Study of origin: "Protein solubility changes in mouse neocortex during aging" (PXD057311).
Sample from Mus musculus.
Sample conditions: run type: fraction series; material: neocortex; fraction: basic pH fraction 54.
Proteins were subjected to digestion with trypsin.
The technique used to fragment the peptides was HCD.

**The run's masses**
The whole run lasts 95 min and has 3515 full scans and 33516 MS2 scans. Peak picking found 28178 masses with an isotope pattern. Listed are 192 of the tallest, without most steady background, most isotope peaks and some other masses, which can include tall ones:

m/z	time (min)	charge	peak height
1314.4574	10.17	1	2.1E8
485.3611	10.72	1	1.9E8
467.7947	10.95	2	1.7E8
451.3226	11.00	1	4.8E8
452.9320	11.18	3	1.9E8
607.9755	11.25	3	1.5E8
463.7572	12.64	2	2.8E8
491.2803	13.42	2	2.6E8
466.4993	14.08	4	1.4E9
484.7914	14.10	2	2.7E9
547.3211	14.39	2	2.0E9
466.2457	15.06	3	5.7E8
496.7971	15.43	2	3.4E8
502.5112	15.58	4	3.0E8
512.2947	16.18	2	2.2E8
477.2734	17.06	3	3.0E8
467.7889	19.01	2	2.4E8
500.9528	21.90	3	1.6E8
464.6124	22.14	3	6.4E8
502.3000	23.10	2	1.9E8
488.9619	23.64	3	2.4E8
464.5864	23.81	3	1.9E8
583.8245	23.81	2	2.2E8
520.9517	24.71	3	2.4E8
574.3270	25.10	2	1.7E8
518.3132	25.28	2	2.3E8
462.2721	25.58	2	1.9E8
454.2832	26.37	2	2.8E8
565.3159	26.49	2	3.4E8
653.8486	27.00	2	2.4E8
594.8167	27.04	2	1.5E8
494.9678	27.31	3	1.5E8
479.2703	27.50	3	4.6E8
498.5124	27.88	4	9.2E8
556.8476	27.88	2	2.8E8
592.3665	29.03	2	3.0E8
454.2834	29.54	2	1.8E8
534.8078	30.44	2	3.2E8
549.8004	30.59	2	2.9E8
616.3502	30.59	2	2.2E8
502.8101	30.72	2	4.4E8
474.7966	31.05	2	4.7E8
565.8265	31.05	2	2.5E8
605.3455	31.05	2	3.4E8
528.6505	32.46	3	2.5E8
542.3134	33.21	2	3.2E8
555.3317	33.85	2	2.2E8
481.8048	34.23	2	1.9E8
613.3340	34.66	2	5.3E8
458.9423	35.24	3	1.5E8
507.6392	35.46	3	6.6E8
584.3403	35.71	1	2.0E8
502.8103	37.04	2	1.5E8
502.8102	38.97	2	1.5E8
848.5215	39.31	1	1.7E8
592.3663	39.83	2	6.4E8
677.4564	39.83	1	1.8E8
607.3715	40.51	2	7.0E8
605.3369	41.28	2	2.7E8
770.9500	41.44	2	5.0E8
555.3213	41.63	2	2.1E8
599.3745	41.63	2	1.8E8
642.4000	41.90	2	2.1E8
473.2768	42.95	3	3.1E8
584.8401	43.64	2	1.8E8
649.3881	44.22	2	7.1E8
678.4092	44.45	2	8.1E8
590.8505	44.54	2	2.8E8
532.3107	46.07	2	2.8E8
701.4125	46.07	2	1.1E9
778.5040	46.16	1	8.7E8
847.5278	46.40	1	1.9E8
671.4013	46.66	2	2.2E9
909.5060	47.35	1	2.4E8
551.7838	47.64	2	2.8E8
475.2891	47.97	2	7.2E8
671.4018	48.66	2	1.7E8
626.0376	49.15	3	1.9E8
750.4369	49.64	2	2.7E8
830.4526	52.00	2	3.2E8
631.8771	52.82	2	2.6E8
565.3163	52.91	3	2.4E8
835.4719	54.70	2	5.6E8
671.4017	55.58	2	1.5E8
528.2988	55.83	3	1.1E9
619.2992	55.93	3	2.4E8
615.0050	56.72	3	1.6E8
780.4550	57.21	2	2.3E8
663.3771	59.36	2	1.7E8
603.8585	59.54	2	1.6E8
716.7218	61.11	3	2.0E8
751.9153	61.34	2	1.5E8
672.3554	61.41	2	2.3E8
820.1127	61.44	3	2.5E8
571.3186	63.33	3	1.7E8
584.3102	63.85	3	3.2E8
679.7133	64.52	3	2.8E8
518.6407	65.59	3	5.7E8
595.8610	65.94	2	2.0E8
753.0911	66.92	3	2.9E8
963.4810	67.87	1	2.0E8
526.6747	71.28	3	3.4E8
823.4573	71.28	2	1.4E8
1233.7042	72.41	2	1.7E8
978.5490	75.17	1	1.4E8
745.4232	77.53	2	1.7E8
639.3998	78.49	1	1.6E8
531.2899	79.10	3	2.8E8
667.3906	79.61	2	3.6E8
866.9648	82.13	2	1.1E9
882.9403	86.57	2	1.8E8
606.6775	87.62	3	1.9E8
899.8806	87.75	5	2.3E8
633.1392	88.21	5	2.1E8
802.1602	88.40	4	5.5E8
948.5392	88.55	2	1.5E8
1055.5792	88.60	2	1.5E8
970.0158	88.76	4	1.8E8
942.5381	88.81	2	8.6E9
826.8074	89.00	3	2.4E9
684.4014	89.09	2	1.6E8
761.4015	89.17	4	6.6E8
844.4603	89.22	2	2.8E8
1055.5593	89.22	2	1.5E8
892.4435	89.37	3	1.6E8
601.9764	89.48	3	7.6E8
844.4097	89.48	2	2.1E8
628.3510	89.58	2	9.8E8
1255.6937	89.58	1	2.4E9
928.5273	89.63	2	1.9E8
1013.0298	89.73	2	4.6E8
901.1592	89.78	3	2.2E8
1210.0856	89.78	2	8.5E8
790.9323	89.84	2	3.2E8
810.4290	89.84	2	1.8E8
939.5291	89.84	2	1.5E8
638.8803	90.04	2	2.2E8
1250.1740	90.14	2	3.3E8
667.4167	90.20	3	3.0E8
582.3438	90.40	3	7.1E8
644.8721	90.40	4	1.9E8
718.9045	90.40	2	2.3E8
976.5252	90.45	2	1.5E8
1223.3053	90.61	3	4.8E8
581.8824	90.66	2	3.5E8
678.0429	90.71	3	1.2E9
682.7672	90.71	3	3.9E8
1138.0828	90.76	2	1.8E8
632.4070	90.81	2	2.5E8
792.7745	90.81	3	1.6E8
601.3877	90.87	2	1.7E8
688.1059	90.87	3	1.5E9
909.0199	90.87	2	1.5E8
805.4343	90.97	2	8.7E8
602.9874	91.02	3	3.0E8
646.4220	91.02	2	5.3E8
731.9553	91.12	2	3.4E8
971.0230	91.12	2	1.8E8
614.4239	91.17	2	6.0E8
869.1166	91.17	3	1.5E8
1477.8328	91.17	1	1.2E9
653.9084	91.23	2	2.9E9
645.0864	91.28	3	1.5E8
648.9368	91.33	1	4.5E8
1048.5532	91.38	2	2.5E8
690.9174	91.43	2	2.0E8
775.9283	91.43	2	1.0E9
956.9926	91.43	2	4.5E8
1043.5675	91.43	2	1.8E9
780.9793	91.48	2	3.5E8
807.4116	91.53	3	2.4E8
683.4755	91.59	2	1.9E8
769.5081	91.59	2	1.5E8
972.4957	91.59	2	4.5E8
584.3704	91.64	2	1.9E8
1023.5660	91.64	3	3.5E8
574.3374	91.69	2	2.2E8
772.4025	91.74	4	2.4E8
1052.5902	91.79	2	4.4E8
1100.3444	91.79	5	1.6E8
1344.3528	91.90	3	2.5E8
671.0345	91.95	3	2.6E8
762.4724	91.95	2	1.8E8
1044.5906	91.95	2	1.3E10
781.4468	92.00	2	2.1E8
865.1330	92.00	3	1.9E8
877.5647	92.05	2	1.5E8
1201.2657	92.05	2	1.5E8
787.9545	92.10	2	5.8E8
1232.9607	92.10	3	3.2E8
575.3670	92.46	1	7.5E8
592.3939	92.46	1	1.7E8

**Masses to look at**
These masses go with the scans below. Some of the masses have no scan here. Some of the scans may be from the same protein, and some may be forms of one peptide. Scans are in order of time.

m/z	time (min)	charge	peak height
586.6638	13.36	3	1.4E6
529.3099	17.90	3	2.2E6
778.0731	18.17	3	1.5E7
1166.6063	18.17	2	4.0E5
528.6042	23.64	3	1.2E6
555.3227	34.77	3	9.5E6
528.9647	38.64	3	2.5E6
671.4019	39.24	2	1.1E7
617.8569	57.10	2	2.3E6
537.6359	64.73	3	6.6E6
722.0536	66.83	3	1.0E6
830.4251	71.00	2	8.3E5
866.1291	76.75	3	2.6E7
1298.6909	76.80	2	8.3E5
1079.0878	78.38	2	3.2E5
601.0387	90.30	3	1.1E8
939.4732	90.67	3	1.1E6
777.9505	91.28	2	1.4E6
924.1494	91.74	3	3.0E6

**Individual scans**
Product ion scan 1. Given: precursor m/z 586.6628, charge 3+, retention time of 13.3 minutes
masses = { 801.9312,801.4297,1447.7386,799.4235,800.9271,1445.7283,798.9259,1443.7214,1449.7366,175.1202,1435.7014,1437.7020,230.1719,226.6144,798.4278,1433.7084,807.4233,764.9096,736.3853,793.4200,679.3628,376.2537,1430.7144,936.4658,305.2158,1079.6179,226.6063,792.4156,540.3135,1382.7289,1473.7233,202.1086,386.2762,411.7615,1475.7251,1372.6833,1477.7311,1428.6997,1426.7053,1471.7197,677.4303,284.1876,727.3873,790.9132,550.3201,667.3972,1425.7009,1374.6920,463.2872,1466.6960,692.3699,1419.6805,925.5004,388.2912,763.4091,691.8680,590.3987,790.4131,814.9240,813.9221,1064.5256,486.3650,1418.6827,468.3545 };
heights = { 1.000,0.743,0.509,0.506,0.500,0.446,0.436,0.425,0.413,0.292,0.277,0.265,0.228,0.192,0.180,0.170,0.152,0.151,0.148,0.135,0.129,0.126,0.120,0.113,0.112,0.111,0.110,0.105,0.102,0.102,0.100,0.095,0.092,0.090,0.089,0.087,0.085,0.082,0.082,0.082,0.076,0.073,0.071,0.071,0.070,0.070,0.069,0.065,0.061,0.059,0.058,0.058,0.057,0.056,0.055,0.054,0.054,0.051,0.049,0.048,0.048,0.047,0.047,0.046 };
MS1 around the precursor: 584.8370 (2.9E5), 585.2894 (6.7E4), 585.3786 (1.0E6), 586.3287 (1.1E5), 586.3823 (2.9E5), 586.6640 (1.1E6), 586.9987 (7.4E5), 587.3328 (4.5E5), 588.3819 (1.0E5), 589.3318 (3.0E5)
Ion assignments: y1+ +R = 175.1202 | y4++ +QSK(+304.21) = 411.7615 | y7+ +GAE = 1079.6179 | y7++ = 540.3135 | y10+ +SSE = 1382.7289 | y10++ = 691.8680 | b1+ +(+304.21)-A = 376.2537 | b2+ +S = 463.2872 | b3+ +S = 550.3201 | b4+ +E = 679.3628 | b5+ +G = 736.3853 | b6+ +A = 807.4233 | b7+ +E = 936.4658 | b8+ +Q = 1064.5256 | y2-NH3+ = 590.3987 | y3-NH3+ = 677.4303 | tag ion = 305.2158 | y10++ iso1 = 692.3699
What it could be:
1. (+304.21)-ASSEGAEQSK(+304.21)R - near certain, 99%

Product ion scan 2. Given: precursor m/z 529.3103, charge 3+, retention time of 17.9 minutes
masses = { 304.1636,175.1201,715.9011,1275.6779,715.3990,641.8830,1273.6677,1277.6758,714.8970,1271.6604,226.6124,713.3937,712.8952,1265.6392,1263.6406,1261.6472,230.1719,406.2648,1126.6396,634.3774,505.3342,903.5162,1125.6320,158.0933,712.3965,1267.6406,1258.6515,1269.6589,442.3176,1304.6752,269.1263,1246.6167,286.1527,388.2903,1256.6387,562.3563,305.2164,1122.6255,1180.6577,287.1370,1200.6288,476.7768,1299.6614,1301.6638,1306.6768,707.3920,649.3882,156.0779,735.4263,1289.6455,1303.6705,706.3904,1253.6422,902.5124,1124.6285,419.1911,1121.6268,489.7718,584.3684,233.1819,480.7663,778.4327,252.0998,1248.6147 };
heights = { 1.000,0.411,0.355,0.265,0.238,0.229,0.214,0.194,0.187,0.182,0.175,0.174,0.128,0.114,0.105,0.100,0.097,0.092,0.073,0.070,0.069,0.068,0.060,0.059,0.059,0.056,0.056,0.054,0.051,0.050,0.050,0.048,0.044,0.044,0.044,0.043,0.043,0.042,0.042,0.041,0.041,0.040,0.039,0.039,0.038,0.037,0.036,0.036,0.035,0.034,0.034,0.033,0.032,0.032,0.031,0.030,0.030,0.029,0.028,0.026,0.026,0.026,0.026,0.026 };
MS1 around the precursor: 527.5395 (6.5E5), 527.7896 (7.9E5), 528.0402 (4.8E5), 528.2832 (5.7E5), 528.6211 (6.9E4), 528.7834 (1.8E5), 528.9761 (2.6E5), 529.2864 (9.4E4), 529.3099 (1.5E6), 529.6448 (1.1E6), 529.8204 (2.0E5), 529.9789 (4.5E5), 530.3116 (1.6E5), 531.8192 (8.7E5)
Ion assignments: y1+ +R = 175.1201 | y2+ +E = 304.1636 | y3+ +D = 419.1911 | y5++ +TK(+304.21) = 476.7768 | y7+ +VE = 1180.6577 | b1+ +(+304.21)-T = 406.2648 | b2+ +V = 505.3342 | b3+ +E = 634.3774 | b4+ +T = 735.4263 | b5++ +K(+304.21) = 584.3684 | b6++ +D = 641.8830 | y1-NH3+ = 158.0933 | y2-H2O+ = 286.1527 | y2-NH3+ = 287.1370 | internal-TK(+304.21)D = 649.3882 | internal-ETK(+304.21)D = 778.4327 | tag ion = 305.2164
What it could be:
1. (+304.21)-TVETK(+304.21)DER - near certain, 99%

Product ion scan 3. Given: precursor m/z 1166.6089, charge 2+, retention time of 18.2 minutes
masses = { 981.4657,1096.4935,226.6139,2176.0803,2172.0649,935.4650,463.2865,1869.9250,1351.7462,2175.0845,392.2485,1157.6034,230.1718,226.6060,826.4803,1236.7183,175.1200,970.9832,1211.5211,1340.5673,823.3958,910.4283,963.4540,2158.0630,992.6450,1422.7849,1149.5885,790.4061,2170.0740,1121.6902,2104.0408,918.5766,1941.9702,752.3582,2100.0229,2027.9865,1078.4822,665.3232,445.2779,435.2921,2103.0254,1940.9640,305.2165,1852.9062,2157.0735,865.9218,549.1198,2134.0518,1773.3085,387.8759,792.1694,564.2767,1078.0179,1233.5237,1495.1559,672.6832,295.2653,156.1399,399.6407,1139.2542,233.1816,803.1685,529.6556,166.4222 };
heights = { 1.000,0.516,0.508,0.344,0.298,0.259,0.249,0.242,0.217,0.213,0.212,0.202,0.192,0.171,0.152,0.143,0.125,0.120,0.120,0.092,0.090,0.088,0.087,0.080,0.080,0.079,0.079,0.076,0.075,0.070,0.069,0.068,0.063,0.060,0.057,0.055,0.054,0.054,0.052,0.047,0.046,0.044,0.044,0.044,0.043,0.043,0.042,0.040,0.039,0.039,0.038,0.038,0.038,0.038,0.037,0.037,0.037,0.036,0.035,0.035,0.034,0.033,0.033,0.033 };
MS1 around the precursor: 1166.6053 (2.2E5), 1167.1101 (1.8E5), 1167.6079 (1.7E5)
Ion assignments: y1+ +R = 175.1200 | y5+ = 564.2767 | y6+ +T = 665.3232 | y7+ +S = 752.3582 | y8+ +A = 823.3958 | y9+ +S = 910.4283 | y10+ +A = 981.4657 | y11+ +D = 1096.4935 | y12+ +D = 1211.5211 | y13+ +E = 1340.5673 | y15+ +PK(+304.21) = 1869.9250 | y15++ = 935.4650 | y16+ +A = 1940.9640 | y16++ = 970.9832 | b1+ +(+304.21)-S = 392.2485 | b2+ +A = 463.2865 | b4+ +PK(+304.21) = 992.6450 | b5+ +E = 1121.6902 | b6+ +D = 1236.7183 | b7+ +D = 1351.7462 | b8+ +A = 1422.7849 | y10-H2O+ = 963.4540 | y11-H2O+ = 1078.4822 | y15-NH3+ = 1852.9062 | b2-H2O+ = 445.2779 | a2+ = 435.2921 | parent-H2O++ = 1157.6034 | tag ion = 305.2165 | y16+ iso1 = 1941.9702
What it could be:
1. (+304.21)-SAPK(+304.21)EDDASASTSQSSR - near certain, 99%

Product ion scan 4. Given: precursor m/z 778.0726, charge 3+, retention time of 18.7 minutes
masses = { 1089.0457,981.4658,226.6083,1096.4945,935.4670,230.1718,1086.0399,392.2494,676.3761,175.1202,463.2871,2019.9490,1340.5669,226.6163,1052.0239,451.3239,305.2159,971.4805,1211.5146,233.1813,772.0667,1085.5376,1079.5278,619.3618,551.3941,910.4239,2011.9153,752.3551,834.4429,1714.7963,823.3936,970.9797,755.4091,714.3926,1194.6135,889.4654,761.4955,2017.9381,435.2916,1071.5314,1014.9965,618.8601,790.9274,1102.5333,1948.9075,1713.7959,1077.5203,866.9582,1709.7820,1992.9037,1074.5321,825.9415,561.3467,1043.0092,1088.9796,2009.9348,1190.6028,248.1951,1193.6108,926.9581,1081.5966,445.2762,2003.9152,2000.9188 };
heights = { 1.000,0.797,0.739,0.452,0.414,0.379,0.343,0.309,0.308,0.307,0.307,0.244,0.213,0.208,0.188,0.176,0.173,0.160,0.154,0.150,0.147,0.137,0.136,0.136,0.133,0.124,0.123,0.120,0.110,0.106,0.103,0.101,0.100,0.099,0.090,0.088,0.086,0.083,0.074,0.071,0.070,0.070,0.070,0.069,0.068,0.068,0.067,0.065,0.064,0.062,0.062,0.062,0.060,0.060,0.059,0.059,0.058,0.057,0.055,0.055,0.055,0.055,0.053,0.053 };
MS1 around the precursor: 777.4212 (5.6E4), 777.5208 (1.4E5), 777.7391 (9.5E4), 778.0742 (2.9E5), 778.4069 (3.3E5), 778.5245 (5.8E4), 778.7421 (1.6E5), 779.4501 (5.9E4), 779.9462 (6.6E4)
Same neutral mass as scan 3, in a different charge state. Shared peaks include that scan's y8+, y9+, y10+, y11+, y12+, y13+, y15++ and y16++.
Ion assignments: y1+ +R = 175.1202 | y7+ = 752.3551 | y8+ +A = 823.3936 | y9+ +S = 910.4239 | y10+ +A = 981.4658 | y11+ +D = 1096.4945 | y12+ +D = 1211.5146 | y13+ +E = 1340.5669 | y15++ +PK(+304.21) = 935.4670 | y16++ +A = 970.9797 | b1+ +(+304.21)-S = 392.2494 | b2+ +A = 463.2871 | b5++ +PK(+304.21)E = 561.3467 | b6++ +D = 618.8601 | b7++ +D = 676.3761 | b9++ +AS = 755.4091 | b10++ +A = 790.9274 | b11++ +S = 834.4429 | y15-NH3++ = 926.9581 | b2-H2O+ = 445.2762 | b11-NH3++ = 825.9415 | a2+ = 435.2916 | parent-H2O+++ = 772.0667 | internal-PK(+304.21)EDD = 889.4654 | tag ion = 305.2159 | y16++ iso1 = 971.4805
What it could be:
1. (+304.21)-SAPK(+304.21)EDDASASTSQSSR - near certain, 99%

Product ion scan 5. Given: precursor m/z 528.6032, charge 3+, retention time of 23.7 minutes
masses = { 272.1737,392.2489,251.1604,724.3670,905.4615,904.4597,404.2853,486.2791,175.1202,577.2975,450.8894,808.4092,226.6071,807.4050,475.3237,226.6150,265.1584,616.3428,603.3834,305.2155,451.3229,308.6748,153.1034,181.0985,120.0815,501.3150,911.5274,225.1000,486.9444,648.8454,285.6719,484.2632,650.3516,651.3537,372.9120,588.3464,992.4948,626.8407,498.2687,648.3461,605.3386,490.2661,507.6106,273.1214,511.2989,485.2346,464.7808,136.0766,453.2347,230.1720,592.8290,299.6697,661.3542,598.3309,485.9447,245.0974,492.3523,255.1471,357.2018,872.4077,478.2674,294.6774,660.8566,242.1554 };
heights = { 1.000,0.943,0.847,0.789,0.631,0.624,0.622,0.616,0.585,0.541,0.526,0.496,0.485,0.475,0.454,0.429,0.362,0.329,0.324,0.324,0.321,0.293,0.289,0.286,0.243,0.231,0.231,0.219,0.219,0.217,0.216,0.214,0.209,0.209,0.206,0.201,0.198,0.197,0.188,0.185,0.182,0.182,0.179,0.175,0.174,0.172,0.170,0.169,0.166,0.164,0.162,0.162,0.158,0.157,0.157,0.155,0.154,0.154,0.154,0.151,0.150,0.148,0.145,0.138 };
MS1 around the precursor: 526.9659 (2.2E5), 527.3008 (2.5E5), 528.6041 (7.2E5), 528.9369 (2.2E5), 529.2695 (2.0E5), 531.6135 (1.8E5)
Ion assignments: y4+ = 490.2661 | y5+ +S = 577.2975 | y6+ +F = 724.3670 | b1+ +(+304.21)-S = 392.2489 | b2++ +H = 265.1584 | b3+ +S = 616.3428 | b3++ = 308.6748 | b4++ +P = 357.2018 | y2-NH3+ = 273.1214 | y7-CH4SO+ = 807.4050 | y8-CH4SO+ = 904.4597 | b2-H2O+ = 511.2989 | b3-H2O+ = 598.3309 | b3-H2O++ = 299.6697 | a2+ = 501.3150 | a3+ = 588.3464 | imm F = 120.0815 | tag ion = 305.2155 | y7-CH4SO+ iso1 = 808.4092 | y8-CH4SO+ iso1 = 905.4615
What it could be:
1. (+304.21)-SHSPM(+15.99)FSTVRD - near certain, 99%

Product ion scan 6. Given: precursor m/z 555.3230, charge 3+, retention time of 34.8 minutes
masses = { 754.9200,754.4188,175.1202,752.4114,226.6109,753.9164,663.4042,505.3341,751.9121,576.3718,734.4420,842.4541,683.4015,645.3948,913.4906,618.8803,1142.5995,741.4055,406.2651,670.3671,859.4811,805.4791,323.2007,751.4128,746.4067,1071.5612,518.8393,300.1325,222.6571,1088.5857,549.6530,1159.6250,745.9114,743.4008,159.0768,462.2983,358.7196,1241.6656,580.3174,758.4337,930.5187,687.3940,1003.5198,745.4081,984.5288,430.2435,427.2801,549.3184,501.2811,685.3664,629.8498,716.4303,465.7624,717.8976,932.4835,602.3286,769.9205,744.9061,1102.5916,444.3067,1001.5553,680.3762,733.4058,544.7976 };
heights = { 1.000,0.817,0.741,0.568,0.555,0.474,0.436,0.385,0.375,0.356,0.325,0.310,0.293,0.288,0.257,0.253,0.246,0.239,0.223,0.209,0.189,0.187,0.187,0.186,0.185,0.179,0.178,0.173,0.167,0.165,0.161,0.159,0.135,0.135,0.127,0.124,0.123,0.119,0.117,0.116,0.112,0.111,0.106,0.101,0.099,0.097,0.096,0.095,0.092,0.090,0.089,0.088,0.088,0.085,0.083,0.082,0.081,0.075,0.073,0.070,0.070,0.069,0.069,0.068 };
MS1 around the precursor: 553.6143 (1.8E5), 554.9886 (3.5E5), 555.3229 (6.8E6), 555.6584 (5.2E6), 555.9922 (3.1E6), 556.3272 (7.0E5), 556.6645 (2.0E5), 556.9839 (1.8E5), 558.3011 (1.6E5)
Ion assignments: y1+ +R = 175.1202 | y3+ +IR = 444.3067 | y3++ = 222.6571 | y5+ +NE = 687.3940 | y6+ +A = 758.4337 | y7+ +T = 859.4811 | y7++ = 430.2435 | y8+ +A = 930.5187 | y8++ = 465.7624 | y9+ +A = 1001.5553 | y9++ = 501.2811 | y10+ +S = 1088.5857 | y10++ = 544.7976 | y11+ +A = 1159.6250 | y11++ = 580.3174 | y12++ +V = 629.8498 | b1+ +(+304.21)-T = 406.2651 | b2+ +V = 505.3341 | b3+ +A = 576.3718 | b4+ +S = 663.4042 | b5+ +A = 734.4420 | b6+ +A = 805.4791 | y3-NH3+ = 427.2801 | y5-NH3+ = 670.3671 | y6-NH3+ = 741.4055 | y7-NH3+ = 842.4541 | y8-NH3+ = 913.4906 | y9-NH3+ = 984.5288 | y10-NH3+ = 1071.5612 | y11-NH3+ = 1142.5995 | y12-NH3+ = 1241.6656 | b4-H2O+ = 645.3948 | b5-H2O+ = 716.4303 | parent-H2O+++ = 549.3184 | internal-AS = 159.0768 | parent-H2O+++ iso1 = 549.6530
What it could be:
1. (+304.21)-TVASAATANEIRR - near certain, 99%

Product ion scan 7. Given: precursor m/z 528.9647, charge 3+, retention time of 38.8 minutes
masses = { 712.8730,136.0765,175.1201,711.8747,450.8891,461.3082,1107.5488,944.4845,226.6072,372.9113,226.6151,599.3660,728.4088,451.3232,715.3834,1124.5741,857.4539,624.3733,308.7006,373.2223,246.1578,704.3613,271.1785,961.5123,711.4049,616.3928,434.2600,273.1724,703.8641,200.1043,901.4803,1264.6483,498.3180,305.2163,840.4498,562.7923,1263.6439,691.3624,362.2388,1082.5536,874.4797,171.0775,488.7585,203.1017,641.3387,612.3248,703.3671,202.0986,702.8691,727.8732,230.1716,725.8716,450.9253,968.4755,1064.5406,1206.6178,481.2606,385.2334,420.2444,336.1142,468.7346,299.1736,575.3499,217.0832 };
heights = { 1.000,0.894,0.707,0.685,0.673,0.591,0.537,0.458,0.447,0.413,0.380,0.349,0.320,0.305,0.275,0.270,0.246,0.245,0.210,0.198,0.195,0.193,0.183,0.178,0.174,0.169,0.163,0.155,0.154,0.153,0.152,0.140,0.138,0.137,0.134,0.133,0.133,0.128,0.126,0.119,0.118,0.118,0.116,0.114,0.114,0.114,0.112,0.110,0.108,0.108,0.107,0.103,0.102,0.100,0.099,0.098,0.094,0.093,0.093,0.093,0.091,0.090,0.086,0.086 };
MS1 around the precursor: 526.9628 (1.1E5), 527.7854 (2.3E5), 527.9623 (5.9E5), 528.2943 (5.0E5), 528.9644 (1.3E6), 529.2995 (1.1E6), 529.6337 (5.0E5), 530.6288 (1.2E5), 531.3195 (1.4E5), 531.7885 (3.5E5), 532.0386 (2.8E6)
Ion assignments: y1+ +R = 175.1201 | y2+ +A = 246.1578 | y5+ +TLR = 616.3928 | y5++ = 308.7006 | y6++ +E = 373.2223 | y7+ +E = 874.4797 | y8+ +S = 961.5123 | y8++ = 481.2606 | y9+ +Y = 1124.5741 | y9++ = 562.7923 | y10++ +V = 612.3248 | b1+ +(+304.21)-G = 362.2388 | b2+ +V = 461.3082 | b3+ +Y = 624.3733 | b4+ +S = 711.4049 | b5+ +E = 840.4498 | y3-NH3+ = 385.2334 | y4-NH3+ = 498.3180 | y5-NH3+ = 599.3660 | y6-NH3+ = 728.4088 | y7-NH3+ = 857.4539 | y8-NH3+ = 944.4845 | y9-NH3+ = 1107.5488 | y10-NH3+ = 1206.6178 | internal-SE = 217.0832 | imm Y = 136.0765 | tag ion = 305.2163
What it could be:
1. (+304.21)-GVYSEETLRAR - near certain, 99%

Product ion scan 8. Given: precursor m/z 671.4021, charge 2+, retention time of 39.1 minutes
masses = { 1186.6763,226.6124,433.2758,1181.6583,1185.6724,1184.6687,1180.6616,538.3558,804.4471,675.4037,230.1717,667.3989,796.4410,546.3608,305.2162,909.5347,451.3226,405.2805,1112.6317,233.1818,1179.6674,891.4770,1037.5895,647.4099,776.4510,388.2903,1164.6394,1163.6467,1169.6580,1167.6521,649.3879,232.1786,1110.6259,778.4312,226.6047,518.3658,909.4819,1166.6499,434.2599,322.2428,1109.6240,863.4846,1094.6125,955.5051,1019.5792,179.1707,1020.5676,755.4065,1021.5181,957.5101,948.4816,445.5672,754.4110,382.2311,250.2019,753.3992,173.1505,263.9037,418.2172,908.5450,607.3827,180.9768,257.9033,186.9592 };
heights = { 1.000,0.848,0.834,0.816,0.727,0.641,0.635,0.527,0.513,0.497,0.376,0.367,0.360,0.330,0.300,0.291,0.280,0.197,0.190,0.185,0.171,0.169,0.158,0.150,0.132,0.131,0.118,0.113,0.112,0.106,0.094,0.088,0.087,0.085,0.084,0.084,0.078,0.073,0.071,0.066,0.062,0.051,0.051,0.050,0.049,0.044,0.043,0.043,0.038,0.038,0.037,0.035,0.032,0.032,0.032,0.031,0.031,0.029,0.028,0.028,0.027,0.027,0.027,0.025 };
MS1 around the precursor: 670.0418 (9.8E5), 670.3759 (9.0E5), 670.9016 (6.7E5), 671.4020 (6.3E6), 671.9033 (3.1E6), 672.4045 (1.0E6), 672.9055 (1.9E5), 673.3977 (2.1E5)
Ion assignments: y1+ +K(+304.21) = 451.3226 | y2+ +S = 538.3558 | y3+ +E = 667.3989 | y4+ +E = 796.4410 | y5+ +L = 909.5347 | b2+ +(+304.21)-GA = 433.2758 | b3+ +L = 546.3608 | b4+ +E = 675.4037 | b5+ +E = 804.4471 | b6+ +S = 891.4770 | y3-H2O+ = 649.3879 | y4-H2O+ = 778.4312 | a2+ = 405.2805 | a3+ = 518.3658 | a4+ = 647.4099 | a5+ = 776.4510 | a6+ = 863.4846 | tag ion = 305.2162
What it could be:
1. (+304.21)-GALEESK(+304.21) - toss-up, 60%
2. (+304.21)-GALESEK(+304.21) - long shot, 15%

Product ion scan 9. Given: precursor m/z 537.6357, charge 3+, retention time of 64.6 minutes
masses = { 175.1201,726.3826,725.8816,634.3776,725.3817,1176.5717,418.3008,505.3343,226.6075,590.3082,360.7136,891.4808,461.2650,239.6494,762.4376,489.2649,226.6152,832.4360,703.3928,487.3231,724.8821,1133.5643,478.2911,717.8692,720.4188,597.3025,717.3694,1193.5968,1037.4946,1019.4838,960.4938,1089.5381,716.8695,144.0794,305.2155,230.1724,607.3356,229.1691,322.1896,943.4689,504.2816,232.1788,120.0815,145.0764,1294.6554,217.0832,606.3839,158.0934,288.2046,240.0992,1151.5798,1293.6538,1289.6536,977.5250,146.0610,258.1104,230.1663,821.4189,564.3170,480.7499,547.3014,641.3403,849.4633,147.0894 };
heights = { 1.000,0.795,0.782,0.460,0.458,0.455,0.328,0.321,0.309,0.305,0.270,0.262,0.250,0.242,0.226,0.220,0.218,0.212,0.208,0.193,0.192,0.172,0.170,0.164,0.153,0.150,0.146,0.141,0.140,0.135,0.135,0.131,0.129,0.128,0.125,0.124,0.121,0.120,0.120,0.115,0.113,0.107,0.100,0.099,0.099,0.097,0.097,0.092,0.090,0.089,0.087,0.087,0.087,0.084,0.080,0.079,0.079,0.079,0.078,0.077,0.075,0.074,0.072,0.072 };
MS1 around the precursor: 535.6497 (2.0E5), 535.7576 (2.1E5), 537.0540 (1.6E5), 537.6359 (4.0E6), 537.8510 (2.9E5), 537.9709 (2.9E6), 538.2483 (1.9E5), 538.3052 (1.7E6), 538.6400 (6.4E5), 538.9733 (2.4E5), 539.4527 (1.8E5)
Ion assignments: y1+ +R = 175.1201 | y3+ +FR = 478.2911 | y3++ = 239.6494 | y4+ +E = 607.3356 | y5+ +L = 720.4188 | y5++ = 360.7136 | y6+ +E = 849.4633 | y7+ +Q = 977.5250 | y7++ = 489.2649 | y9+ +SE = 1193.5968 | y9++ = 597.3025 | b1+ +(+304.21)-L = 418.3008 | b2+ +S = 505.3343 | b3+ +E = 634.3776 | b4+ +Q = 762.4376 | b5+ +E = 891.4808 | y1-NH3+ = 158.0934 | y3-NH3+ = 461.2650 | y4-NH3+ = 590.3082 | y5-NH3+ = 703.3928 | y6-NH3+ = 832.4360 | y7-NH3+ = 960.4938 | y7-NH3++ = 480.7499 | y8-NH3+ = 1089.5381 | y9-NH3+ = 1176.5717 | b2-H2O+ = 487.3231 | a3+ = 606.3839 | internal-SE = 217.0832 | internal-EQ-H2O = 240.0992 | internal-EQ = 258.1104 | imm F = 120.0815 | tag ion = 305.2155
What it could be:
1. (+304.21)-LSEQELEFRR - near certain, 99%

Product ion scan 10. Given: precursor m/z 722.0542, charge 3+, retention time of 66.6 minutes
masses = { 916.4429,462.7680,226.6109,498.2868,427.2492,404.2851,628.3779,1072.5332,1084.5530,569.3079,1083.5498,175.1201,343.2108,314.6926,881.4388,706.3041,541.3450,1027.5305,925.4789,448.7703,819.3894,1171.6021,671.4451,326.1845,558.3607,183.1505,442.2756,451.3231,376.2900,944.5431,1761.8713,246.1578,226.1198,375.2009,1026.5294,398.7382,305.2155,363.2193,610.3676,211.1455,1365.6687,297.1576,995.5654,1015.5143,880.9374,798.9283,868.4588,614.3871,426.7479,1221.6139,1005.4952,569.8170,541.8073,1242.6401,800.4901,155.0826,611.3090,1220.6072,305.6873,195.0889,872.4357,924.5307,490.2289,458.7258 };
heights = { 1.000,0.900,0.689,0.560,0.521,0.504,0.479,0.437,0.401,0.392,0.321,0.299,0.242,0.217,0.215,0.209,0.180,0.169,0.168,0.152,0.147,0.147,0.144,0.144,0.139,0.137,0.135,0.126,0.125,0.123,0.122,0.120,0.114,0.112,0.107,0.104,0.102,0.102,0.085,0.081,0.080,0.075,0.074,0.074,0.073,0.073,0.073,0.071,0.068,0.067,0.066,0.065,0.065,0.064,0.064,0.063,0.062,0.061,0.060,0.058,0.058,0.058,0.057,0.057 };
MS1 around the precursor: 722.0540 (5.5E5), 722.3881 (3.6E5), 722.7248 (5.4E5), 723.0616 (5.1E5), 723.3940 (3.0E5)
Ion assignments: y1+ +R = 175.1201 | y2+ +A = 246.1578 | y3+ +P = 343.2108 | y5+ +PE = 569.3079 | y8+ +GLE = 868.4588 | y9+ +G = 925.4789 | y10+ +T = 1026.5294 | y11+ +G = 1083.5498 | y12+ +H = 1220.6072 | y18++ = 880.9374 | b1+ +(+304.21)-V = 404.2851 | b3+ +PG = 558.3607 | b4+ +I = 671.4451 | b5+ +E = 800.4901 | b7+ +GS = 944.5431 | b9++ +HG = 569.8170 | y3-NH3+ = 326.1845 | a1+ = 376.2900 | tag ion = 305.2155 | y11+ iso1 = 1084.5530 | y12+ iso1 = 1221.6139
What it could be:
1. (+304.21)-VPGIEGSHGTGGLEPEPAR - near certain, 99%

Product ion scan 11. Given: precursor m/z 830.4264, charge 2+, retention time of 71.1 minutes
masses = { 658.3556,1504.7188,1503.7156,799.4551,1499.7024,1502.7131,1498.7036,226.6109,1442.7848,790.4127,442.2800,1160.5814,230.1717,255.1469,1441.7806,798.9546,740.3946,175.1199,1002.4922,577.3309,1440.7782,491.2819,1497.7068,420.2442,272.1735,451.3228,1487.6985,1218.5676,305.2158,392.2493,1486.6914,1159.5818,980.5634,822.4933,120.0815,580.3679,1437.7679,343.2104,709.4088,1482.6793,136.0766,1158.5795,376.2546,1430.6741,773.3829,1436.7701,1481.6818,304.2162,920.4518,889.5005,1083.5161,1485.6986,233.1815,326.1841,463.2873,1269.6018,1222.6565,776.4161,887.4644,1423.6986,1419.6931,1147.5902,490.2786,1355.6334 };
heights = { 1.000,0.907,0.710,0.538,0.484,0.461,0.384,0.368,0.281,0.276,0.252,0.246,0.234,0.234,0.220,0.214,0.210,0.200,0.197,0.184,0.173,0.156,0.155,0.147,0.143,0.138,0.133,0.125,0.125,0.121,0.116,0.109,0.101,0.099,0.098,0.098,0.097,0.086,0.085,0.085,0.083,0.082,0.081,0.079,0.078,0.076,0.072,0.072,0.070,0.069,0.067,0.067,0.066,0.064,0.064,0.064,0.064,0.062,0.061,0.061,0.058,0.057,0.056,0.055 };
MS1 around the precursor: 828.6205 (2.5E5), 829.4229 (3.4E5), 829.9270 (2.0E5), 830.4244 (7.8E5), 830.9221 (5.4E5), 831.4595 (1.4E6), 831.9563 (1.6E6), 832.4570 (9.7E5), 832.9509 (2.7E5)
Ion assignments: y1+ +R = 175.1199 | y2+ +P = 272.1735 | y3+ +A = 343.2104 | y4+ +V = 442.2800 | y6+ +SE = 658.3556 | y7+ +D = 773.3829 | y8+ +F = 920.4518 | y9+ +Y = 1083.5161 | b1+ +(+304.21)-S = 392.2493 | b2+ +A = 463.2873 | b3+ +N = 577.3309 | b4+ +Y = 740.3946 | b5+ +F = 887.4644 | b6+ +D = 1002.4922 | b8+ +SE = 1218.5676 | y2-NH3+ = 255.1469 | y3-NH3+ = 326.1841 | imm F = 120.0815 | imm Y = 136.0766 | tag ion = 305.2158
What it could be:
1. (+304.21)-SANYFDSEVAPR - near certain, 99%

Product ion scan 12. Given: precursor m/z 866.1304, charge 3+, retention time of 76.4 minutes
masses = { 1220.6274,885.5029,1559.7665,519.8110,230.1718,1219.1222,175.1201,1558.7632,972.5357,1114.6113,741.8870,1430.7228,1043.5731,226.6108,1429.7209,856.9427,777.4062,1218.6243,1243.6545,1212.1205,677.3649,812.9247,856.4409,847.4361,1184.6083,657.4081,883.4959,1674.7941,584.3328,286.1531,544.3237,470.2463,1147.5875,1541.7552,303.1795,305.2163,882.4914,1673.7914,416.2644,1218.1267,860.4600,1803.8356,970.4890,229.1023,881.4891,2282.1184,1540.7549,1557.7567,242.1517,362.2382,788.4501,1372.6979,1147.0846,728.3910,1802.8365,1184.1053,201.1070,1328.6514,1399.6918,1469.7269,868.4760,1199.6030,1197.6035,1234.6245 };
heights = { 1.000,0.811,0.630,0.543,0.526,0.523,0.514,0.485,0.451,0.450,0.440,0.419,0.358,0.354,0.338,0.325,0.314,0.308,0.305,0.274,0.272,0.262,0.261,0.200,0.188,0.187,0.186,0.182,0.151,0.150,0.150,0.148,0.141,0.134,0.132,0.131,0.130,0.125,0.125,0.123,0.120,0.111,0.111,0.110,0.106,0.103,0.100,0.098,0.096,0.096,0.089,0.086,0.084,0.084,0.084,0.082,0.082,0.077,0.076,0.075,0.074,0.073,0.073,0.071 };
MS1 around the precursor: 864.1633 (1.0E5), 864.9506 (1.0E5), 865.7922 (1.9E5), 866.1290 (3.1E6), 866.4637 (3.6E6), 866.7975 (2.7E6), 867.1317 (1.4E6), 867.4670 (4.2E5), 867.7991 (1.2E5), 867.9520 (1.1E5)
Ion assignments: y1+ +R = 175.1201 | y2+ +Q = 303.1795 | y3+ +I = 416.2644 | y4+ +Q = 544.3237 | y5+ +L = 657.4081 | y6+ +M = 788.4501 | y7+ +P = 885.5029 | y8+ +S = 972.5357 | y9+ +A = 1043.5731 | y10+ +A = 1114.6113 | y11+ +E = 1243.6545 | y12+ +E = 1372.6979 | y13+ +G = 1429.7209 | y14+ +E = 1558.7632 | y15+ +D = 1673.7914 | y16+ +E = 1802.8365 | b1+ +(+304.21)-G = 362.2382 | b4++ +K(+304.21)ED = 519.8110 | b5++ +E = 584.3328 | b7++ +GE = 677.3649 | b8++ +E = 741.8870 | b9++ +A = 777.4062 | b10++ +A = 812.9247 | b11++ +S = 856.4409 | b13++ +PM = 970.4890 | y2-NH3+ = 286.1531 | y7-NH3+ = 868.4760 | y14-H2O+ = 1540.7549 | b11-H2O++ = 847.4361 | parent-NH3+++ = 860.4600 | internal-PM-CO = 201.1070 | internal-PM = 229.1023 | internal-LQ = 242.1517 | internal-PMLQ = 470.2463 | tag ion = 305.2163 | b11++ iso1 = 856.9427 | y13+ iso1 = 1430.7228 | y14-H2O+ iso1 = 1541.7552 | y14+ iso1 = 1559.7665 | y15+ iso1 = 1674.7941 | y16+ iso1 = 1803.8356
What it could be:
1. (+304.21)-GK(+304.21)EDEGEEAASPMLQIQR - near certain, 99%

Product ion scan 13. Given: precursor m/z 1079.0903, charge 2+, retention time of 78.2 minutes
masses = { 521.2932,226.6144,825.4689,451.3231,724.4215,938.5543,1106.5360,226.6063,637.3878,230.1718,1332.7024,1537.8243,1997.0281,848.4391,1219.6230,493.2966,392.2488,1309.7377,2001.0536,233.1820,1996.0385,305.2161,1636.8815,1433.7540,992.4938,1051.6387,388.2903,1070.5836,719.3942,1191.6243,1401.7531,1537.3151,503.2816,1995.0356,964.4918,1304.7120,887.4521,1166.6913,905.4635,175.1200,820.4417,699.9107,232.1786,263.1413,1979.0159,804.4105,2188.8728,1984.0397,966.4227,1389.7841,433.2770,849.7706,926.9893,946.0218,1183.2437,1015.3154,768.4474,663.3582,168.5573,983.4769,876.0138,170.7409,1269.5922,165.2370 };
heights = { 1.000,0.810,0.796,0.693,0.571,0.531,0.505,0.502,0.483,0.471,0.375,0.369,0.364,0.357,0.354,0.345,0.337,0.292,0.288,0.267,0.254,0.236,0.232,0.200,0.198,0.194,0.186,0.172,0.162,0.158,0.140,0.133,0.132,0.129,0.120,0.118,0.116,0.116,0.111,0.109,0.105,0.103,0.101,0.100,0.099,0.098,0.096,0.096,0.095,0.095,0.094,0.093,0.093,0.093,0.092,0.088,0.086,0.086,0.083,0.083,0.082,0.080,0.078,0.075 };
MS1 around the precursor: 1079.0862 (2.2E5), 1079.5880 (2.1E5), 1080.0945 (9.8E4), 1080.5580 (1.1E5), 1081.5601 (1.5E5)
Ion assignments: y1+ +K(+304.21) = 451.3231 | y3+ +GE = 637.3878 | y4+ +S = 724.4215 | y5+ +T = 825.4689 | y6+ +L = 938.5543 | y7+ +L = 1051.6387 | y10+ +GSN = 1309.7377 | y13+ +PTE = 1636.8815 | b1+ +(+304.21)-S = 392.2488 | b2+ +E = 521.2932 | b4+ +PT = 719.3942 | b5+ +E = 848.4391 | b6+ +G = 905.4635 | b7+ +S = 992.4938 | b8+ +N = 1106.5360 | b9+ +L = 1219.6230 | b10+ +L = 1332.7024 | b11+ +T = 1433.7540 | b2-H2O+ = 503.2816 | b6-H2O+ = 887.4521 | a2+ = 493.2966 | a5+ = 820.4417 | a7+ = 964.4918 | a9+ = 1191.6243 | a10+ = 1304.7120 | parent-NH3++ = 1070.5836 | tag ion = 305.2161
What it could be:
1. (+304.21)-SEPTEGSNLLTSGEK(+304.21) - near certain, 99%

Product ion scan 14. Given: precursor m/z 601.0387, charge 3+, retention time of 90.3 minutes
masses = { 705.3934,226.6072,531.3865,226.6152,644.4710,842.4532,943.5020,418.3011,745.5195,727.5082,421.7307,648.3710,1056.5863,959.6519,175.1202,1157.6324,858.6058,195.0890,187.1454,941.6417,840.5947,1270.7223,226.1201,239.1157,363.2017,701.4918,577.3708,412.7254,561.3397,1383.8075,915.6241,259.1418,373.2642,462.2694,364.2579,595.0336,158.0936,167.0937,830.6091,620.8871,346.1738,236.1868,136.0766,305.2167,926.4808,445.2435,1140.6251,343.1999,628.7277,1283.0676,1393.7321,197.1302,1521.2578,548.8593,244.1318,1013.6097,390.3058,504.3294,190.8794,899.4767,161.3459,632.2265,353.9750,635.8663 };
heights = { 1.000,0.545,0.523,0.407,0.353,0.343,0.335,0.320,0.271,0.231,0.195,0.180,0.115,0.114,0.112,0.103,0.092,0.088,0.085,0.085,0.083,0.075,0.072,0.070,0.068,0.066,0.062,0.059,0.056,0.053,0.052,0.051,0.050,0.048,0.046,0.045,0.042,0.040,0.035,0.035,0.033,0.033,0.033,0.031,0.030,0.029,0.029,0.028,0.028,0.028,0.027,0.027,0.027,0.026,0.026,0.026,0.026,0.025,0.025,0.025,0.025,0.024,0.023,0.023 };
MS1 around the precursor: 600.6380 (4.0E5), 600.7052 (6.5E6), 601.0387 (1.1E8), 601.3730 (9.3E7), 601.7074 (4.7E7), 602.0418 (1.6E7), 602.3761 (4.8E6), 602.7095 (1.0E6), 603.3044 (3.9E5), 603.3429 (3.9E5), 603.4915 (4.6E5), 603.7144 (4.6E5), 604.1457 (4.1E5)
Ion assignments: y1+ +R = 175.1202 | y3+ +ST = 363.2017 | y4+ +V = 462.2694 | y5+ +V = 561.3397 | y6+ +S = 648.3710 | y7+ +G = 705.3934 | y8+ +H = 842.4532 | y8++ = 421.7307 | y9+ +T = 943.5020 | y10+ +L = 1056.5863 | y11+ +T = 1157.6324 | y12+ +L = 1270.7223 | y12++ = 635.8663 | y13+ +I = 1383.8075 | b1+ +(+304.21)-L = 418.3011 | b2+ +I = 531.3865 | b3+ +L = 644.4710 | b4+ +T = 745.5195 | b5+ +L = 858.6058 | b6+ +T = 959.6519 | b7++ +H = 548.8593 | b8++ +G = 577.3708 | b9++ +S = 620.8871 | y1-NH3+ = 158.0936 | y2-NH3+ = 259.1418 | y3-NH3+ = 346.1738 | y4-NH3+ = 445.2435 | y8-H2O++ = 412.7254 | y9-NH3+ = 926.4808 | b4-H2O+ = 727.5082 | b5-H2O+ = 840.5947 | b6-H2O+ = 941.6417 | a1+ = 390.3058 | a5+ = 830.6091 | parent-H2O+++ = 595.0336 | internal-HG-CO = 167.0937 | internal-HG = 195.0890 | internal-GSV-H2O = 226.1201 | internal-TH = 239.1157 | internal-GSV = 244.1318 | internal-GSVV = 343.1999 | tag ion = 305.2167
What it could be:
1. (+304.21)-LILTLTHGSVVSTR - near certain, 99%

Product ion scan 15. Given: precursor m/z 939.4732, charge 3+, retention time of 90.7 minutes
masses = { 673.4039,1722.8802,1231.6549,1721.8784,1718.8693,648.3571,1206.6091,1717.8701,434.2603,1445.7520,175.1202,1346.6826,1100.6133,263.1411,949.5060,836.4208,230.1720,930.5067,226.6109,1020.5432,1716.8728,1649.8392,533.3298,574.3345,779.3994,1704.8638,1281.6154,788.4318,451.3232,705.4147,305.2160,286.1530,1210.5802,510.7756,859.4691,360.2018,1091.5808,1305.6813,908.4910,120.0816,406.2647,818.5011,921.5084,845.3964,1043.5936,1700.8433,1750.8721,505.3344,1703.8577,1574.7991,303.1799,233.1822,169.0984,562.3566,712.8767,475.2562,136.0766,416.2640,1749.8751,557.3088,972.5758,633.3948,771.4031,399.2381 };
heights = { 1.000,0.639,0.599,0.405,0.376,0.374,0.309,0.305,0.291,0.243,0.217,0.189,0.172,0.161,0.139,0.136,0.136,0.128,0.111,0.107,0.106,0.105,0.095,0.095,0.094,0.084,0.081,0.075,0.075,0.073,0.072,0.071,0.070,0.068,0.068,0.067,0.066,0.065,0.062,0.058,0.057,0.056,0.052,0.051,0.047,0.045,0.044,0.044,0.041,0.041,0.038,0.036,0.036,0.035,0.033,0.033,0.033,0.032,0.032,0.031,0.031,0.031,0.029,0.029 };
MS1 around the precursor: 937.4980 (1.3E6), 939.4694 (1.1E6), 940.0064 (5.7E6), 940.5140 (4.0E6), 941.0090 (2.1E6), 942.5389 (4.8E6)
Ion assignments: y1+ +R = 175.1202 | y2+ +Q = 303.1799 | y3+ +G = 360.2018 | y7+ = 845.3964 | b4+ = 705.4147 | b5+ +L = 818.5011 | b7+ +PG = 972.5758 | b10++ +HAD = 648.3571 | b11++ +E = 712.8767 | y2-NH3+ = 286.1530 | imm Y = 136.0766 | tag ion = 305.2160
What it could be:
1. (+304.21)-LATDLPGHADEVYAVDWSPDGQR - very likely, 90%

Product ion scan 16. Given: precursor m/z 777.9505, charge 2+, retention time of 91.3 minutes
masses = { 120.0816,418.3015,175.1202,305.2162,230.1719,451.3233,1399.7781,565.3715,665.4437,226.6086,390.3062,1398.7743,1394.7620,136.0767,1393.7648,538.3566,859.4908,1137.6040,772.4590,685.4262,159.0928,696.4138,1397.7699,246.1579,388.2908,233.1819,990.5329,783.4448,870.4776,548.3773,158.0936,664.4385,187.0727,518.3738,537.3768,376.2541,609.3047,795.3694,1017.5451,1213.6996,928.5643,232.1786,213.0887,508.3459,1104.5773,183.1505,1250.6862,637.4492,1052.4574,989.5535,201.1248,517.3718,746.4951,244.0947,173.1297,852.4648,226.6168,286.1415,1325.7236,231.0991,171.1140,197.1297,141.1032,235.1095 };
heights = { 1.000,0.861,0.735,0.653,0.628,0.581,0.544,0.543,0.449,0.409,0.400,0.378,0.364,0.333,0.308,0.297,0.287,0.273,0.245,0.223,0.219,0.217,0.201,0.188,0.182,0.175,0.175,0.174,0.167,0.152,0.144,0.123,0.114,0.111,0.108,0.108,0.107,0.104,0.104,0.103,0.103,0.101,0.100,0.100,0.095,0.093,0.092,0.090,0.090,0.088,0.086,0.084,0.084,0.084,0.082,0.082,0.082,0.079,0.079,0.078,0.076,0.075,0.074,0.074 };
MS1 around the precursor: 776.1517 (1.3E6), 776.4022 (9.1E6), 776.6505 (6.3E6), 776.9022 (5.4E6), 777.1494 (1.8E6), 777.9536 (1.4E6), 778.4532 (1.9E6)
Ion assignments: y1+ +K(+304.21) = 451.3233 | y2+ +S = 538.3566 | y3+ +F = 685.4262 | y4+ +S = 772.4590 | y5+ +S = 859.4908 | y6+ +M = 990.5329 | y7+ +F = 1137.6040 | b1+ +(+304.21)-L = 418.3015 | b2+ +F = 565.3715 | b3+ +M = 696.4138 | b4+ +S = 783.4448 | b5+ +S = 870.4776 | b6+ +F = 1017.5451 | b7+ +S = 1104.5773 | b5-H2O+ = 852.4648 | a1+ = 390.3062 | a2+ = 537.3768 | a6+ = 989.5535 | internal-SF = 235.1095 | imm F = 120.0816 | tag ion = 305.2162
What it could be:
1. (+304.21)-LFMSSFSK(+304.21) - near certain, 99%

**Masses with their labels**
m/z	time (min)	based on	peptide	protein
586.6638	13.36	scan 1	(+304.21)-ASSEGAEQSK(+304.21)R	Bin2
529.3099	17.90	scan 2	(+304.21)-TVETK(+304.21)DER	Bin2
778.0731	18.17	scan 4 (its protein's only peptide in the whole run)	(+304.21)-SAPK(+304.21)EDDASASTSQSSR	Eif4b (rests on one peptide)
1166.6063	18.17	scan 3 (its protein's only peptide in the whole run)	(+304.21)-SAPK(+304.21)EDDASASTSQSSR	Eif4b (rests on one peptide)
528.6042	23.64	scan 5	(+304.21)-SHSPM(+15.99)FSTVRD	Plch2 (or a close relative)
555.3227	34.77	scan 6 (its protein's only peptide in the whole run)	(+304.21)-TVASAATANEIRR	Reps1 (rests on one peptide)
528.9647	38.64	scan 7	(+304.21)-GVYSEETLRAR	Immt
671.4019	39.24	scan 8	(+304.21)-GALEESK(+304.21) (uncertain)	-
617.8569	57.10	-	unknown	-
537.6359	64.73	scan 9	(+304.21)-LSEQELEFRR	Immt
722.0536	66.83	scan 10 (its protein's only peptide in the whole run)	(+304.21)-VPGIEGSHGTGGLEPEPAR	Rnf31 (rests on one peptide)
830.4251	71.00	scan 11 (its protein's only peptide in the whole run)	(+304.21)-SANYFDSEVAPR	Ndst1 (rests on one peptide)
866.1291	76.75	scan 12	(+304.21)-GK(+304.21)EDEGEEAASPMLQIQR	Dync1h1
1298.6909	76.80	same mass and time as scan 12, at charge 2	(+304.21)-GK(+304.21)EDEGEEAASPMLQIQR	Dync1h1
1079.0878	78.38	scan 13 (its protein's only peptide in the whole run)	(+304.21)-SEPTEGSNLLTSGEK(+304.21)	Slc9b2 (rests on one peptide)
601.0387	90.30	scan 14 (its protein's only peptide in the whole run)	(+304.21)-LILTLTHGSVVSTR	Fabp3 (rests on one peptide)
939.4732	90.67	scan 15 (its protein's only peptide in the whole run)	(+304.21)-LATDLPGHADEVYAVDWSPDGQR	Nle1 (rests on one peptide)
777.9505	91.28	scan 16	(+304.21)-LFMSSFSK(+304.21)	Plch2 (or a close relative)
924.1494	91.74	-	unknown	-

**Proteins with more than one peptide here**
- Scans 1 and 2: 2 peptides of Bridging integrator 2 (Bin2, D3Z6Q9). These scans cover residues 35-42 and 390-400 of its 489 residues.
- Scans 5 and 16: 2 peptides of Isoform 2 of 1-phosphatidylinositol 4,5-bisphosphate phosphodiesterase eta-2 (Plch2, A2AP18-2). These scans cover residues 656-663 and 1228-1238 of its 1238 residues. Each could also come from a close relative.
- Scans 7 and 9: 2 peptides of MICOS complex subunit Mic60 (Immt, Q8CAQ8). These scans cover residues 516-525 and 623-633 of its 757 residues.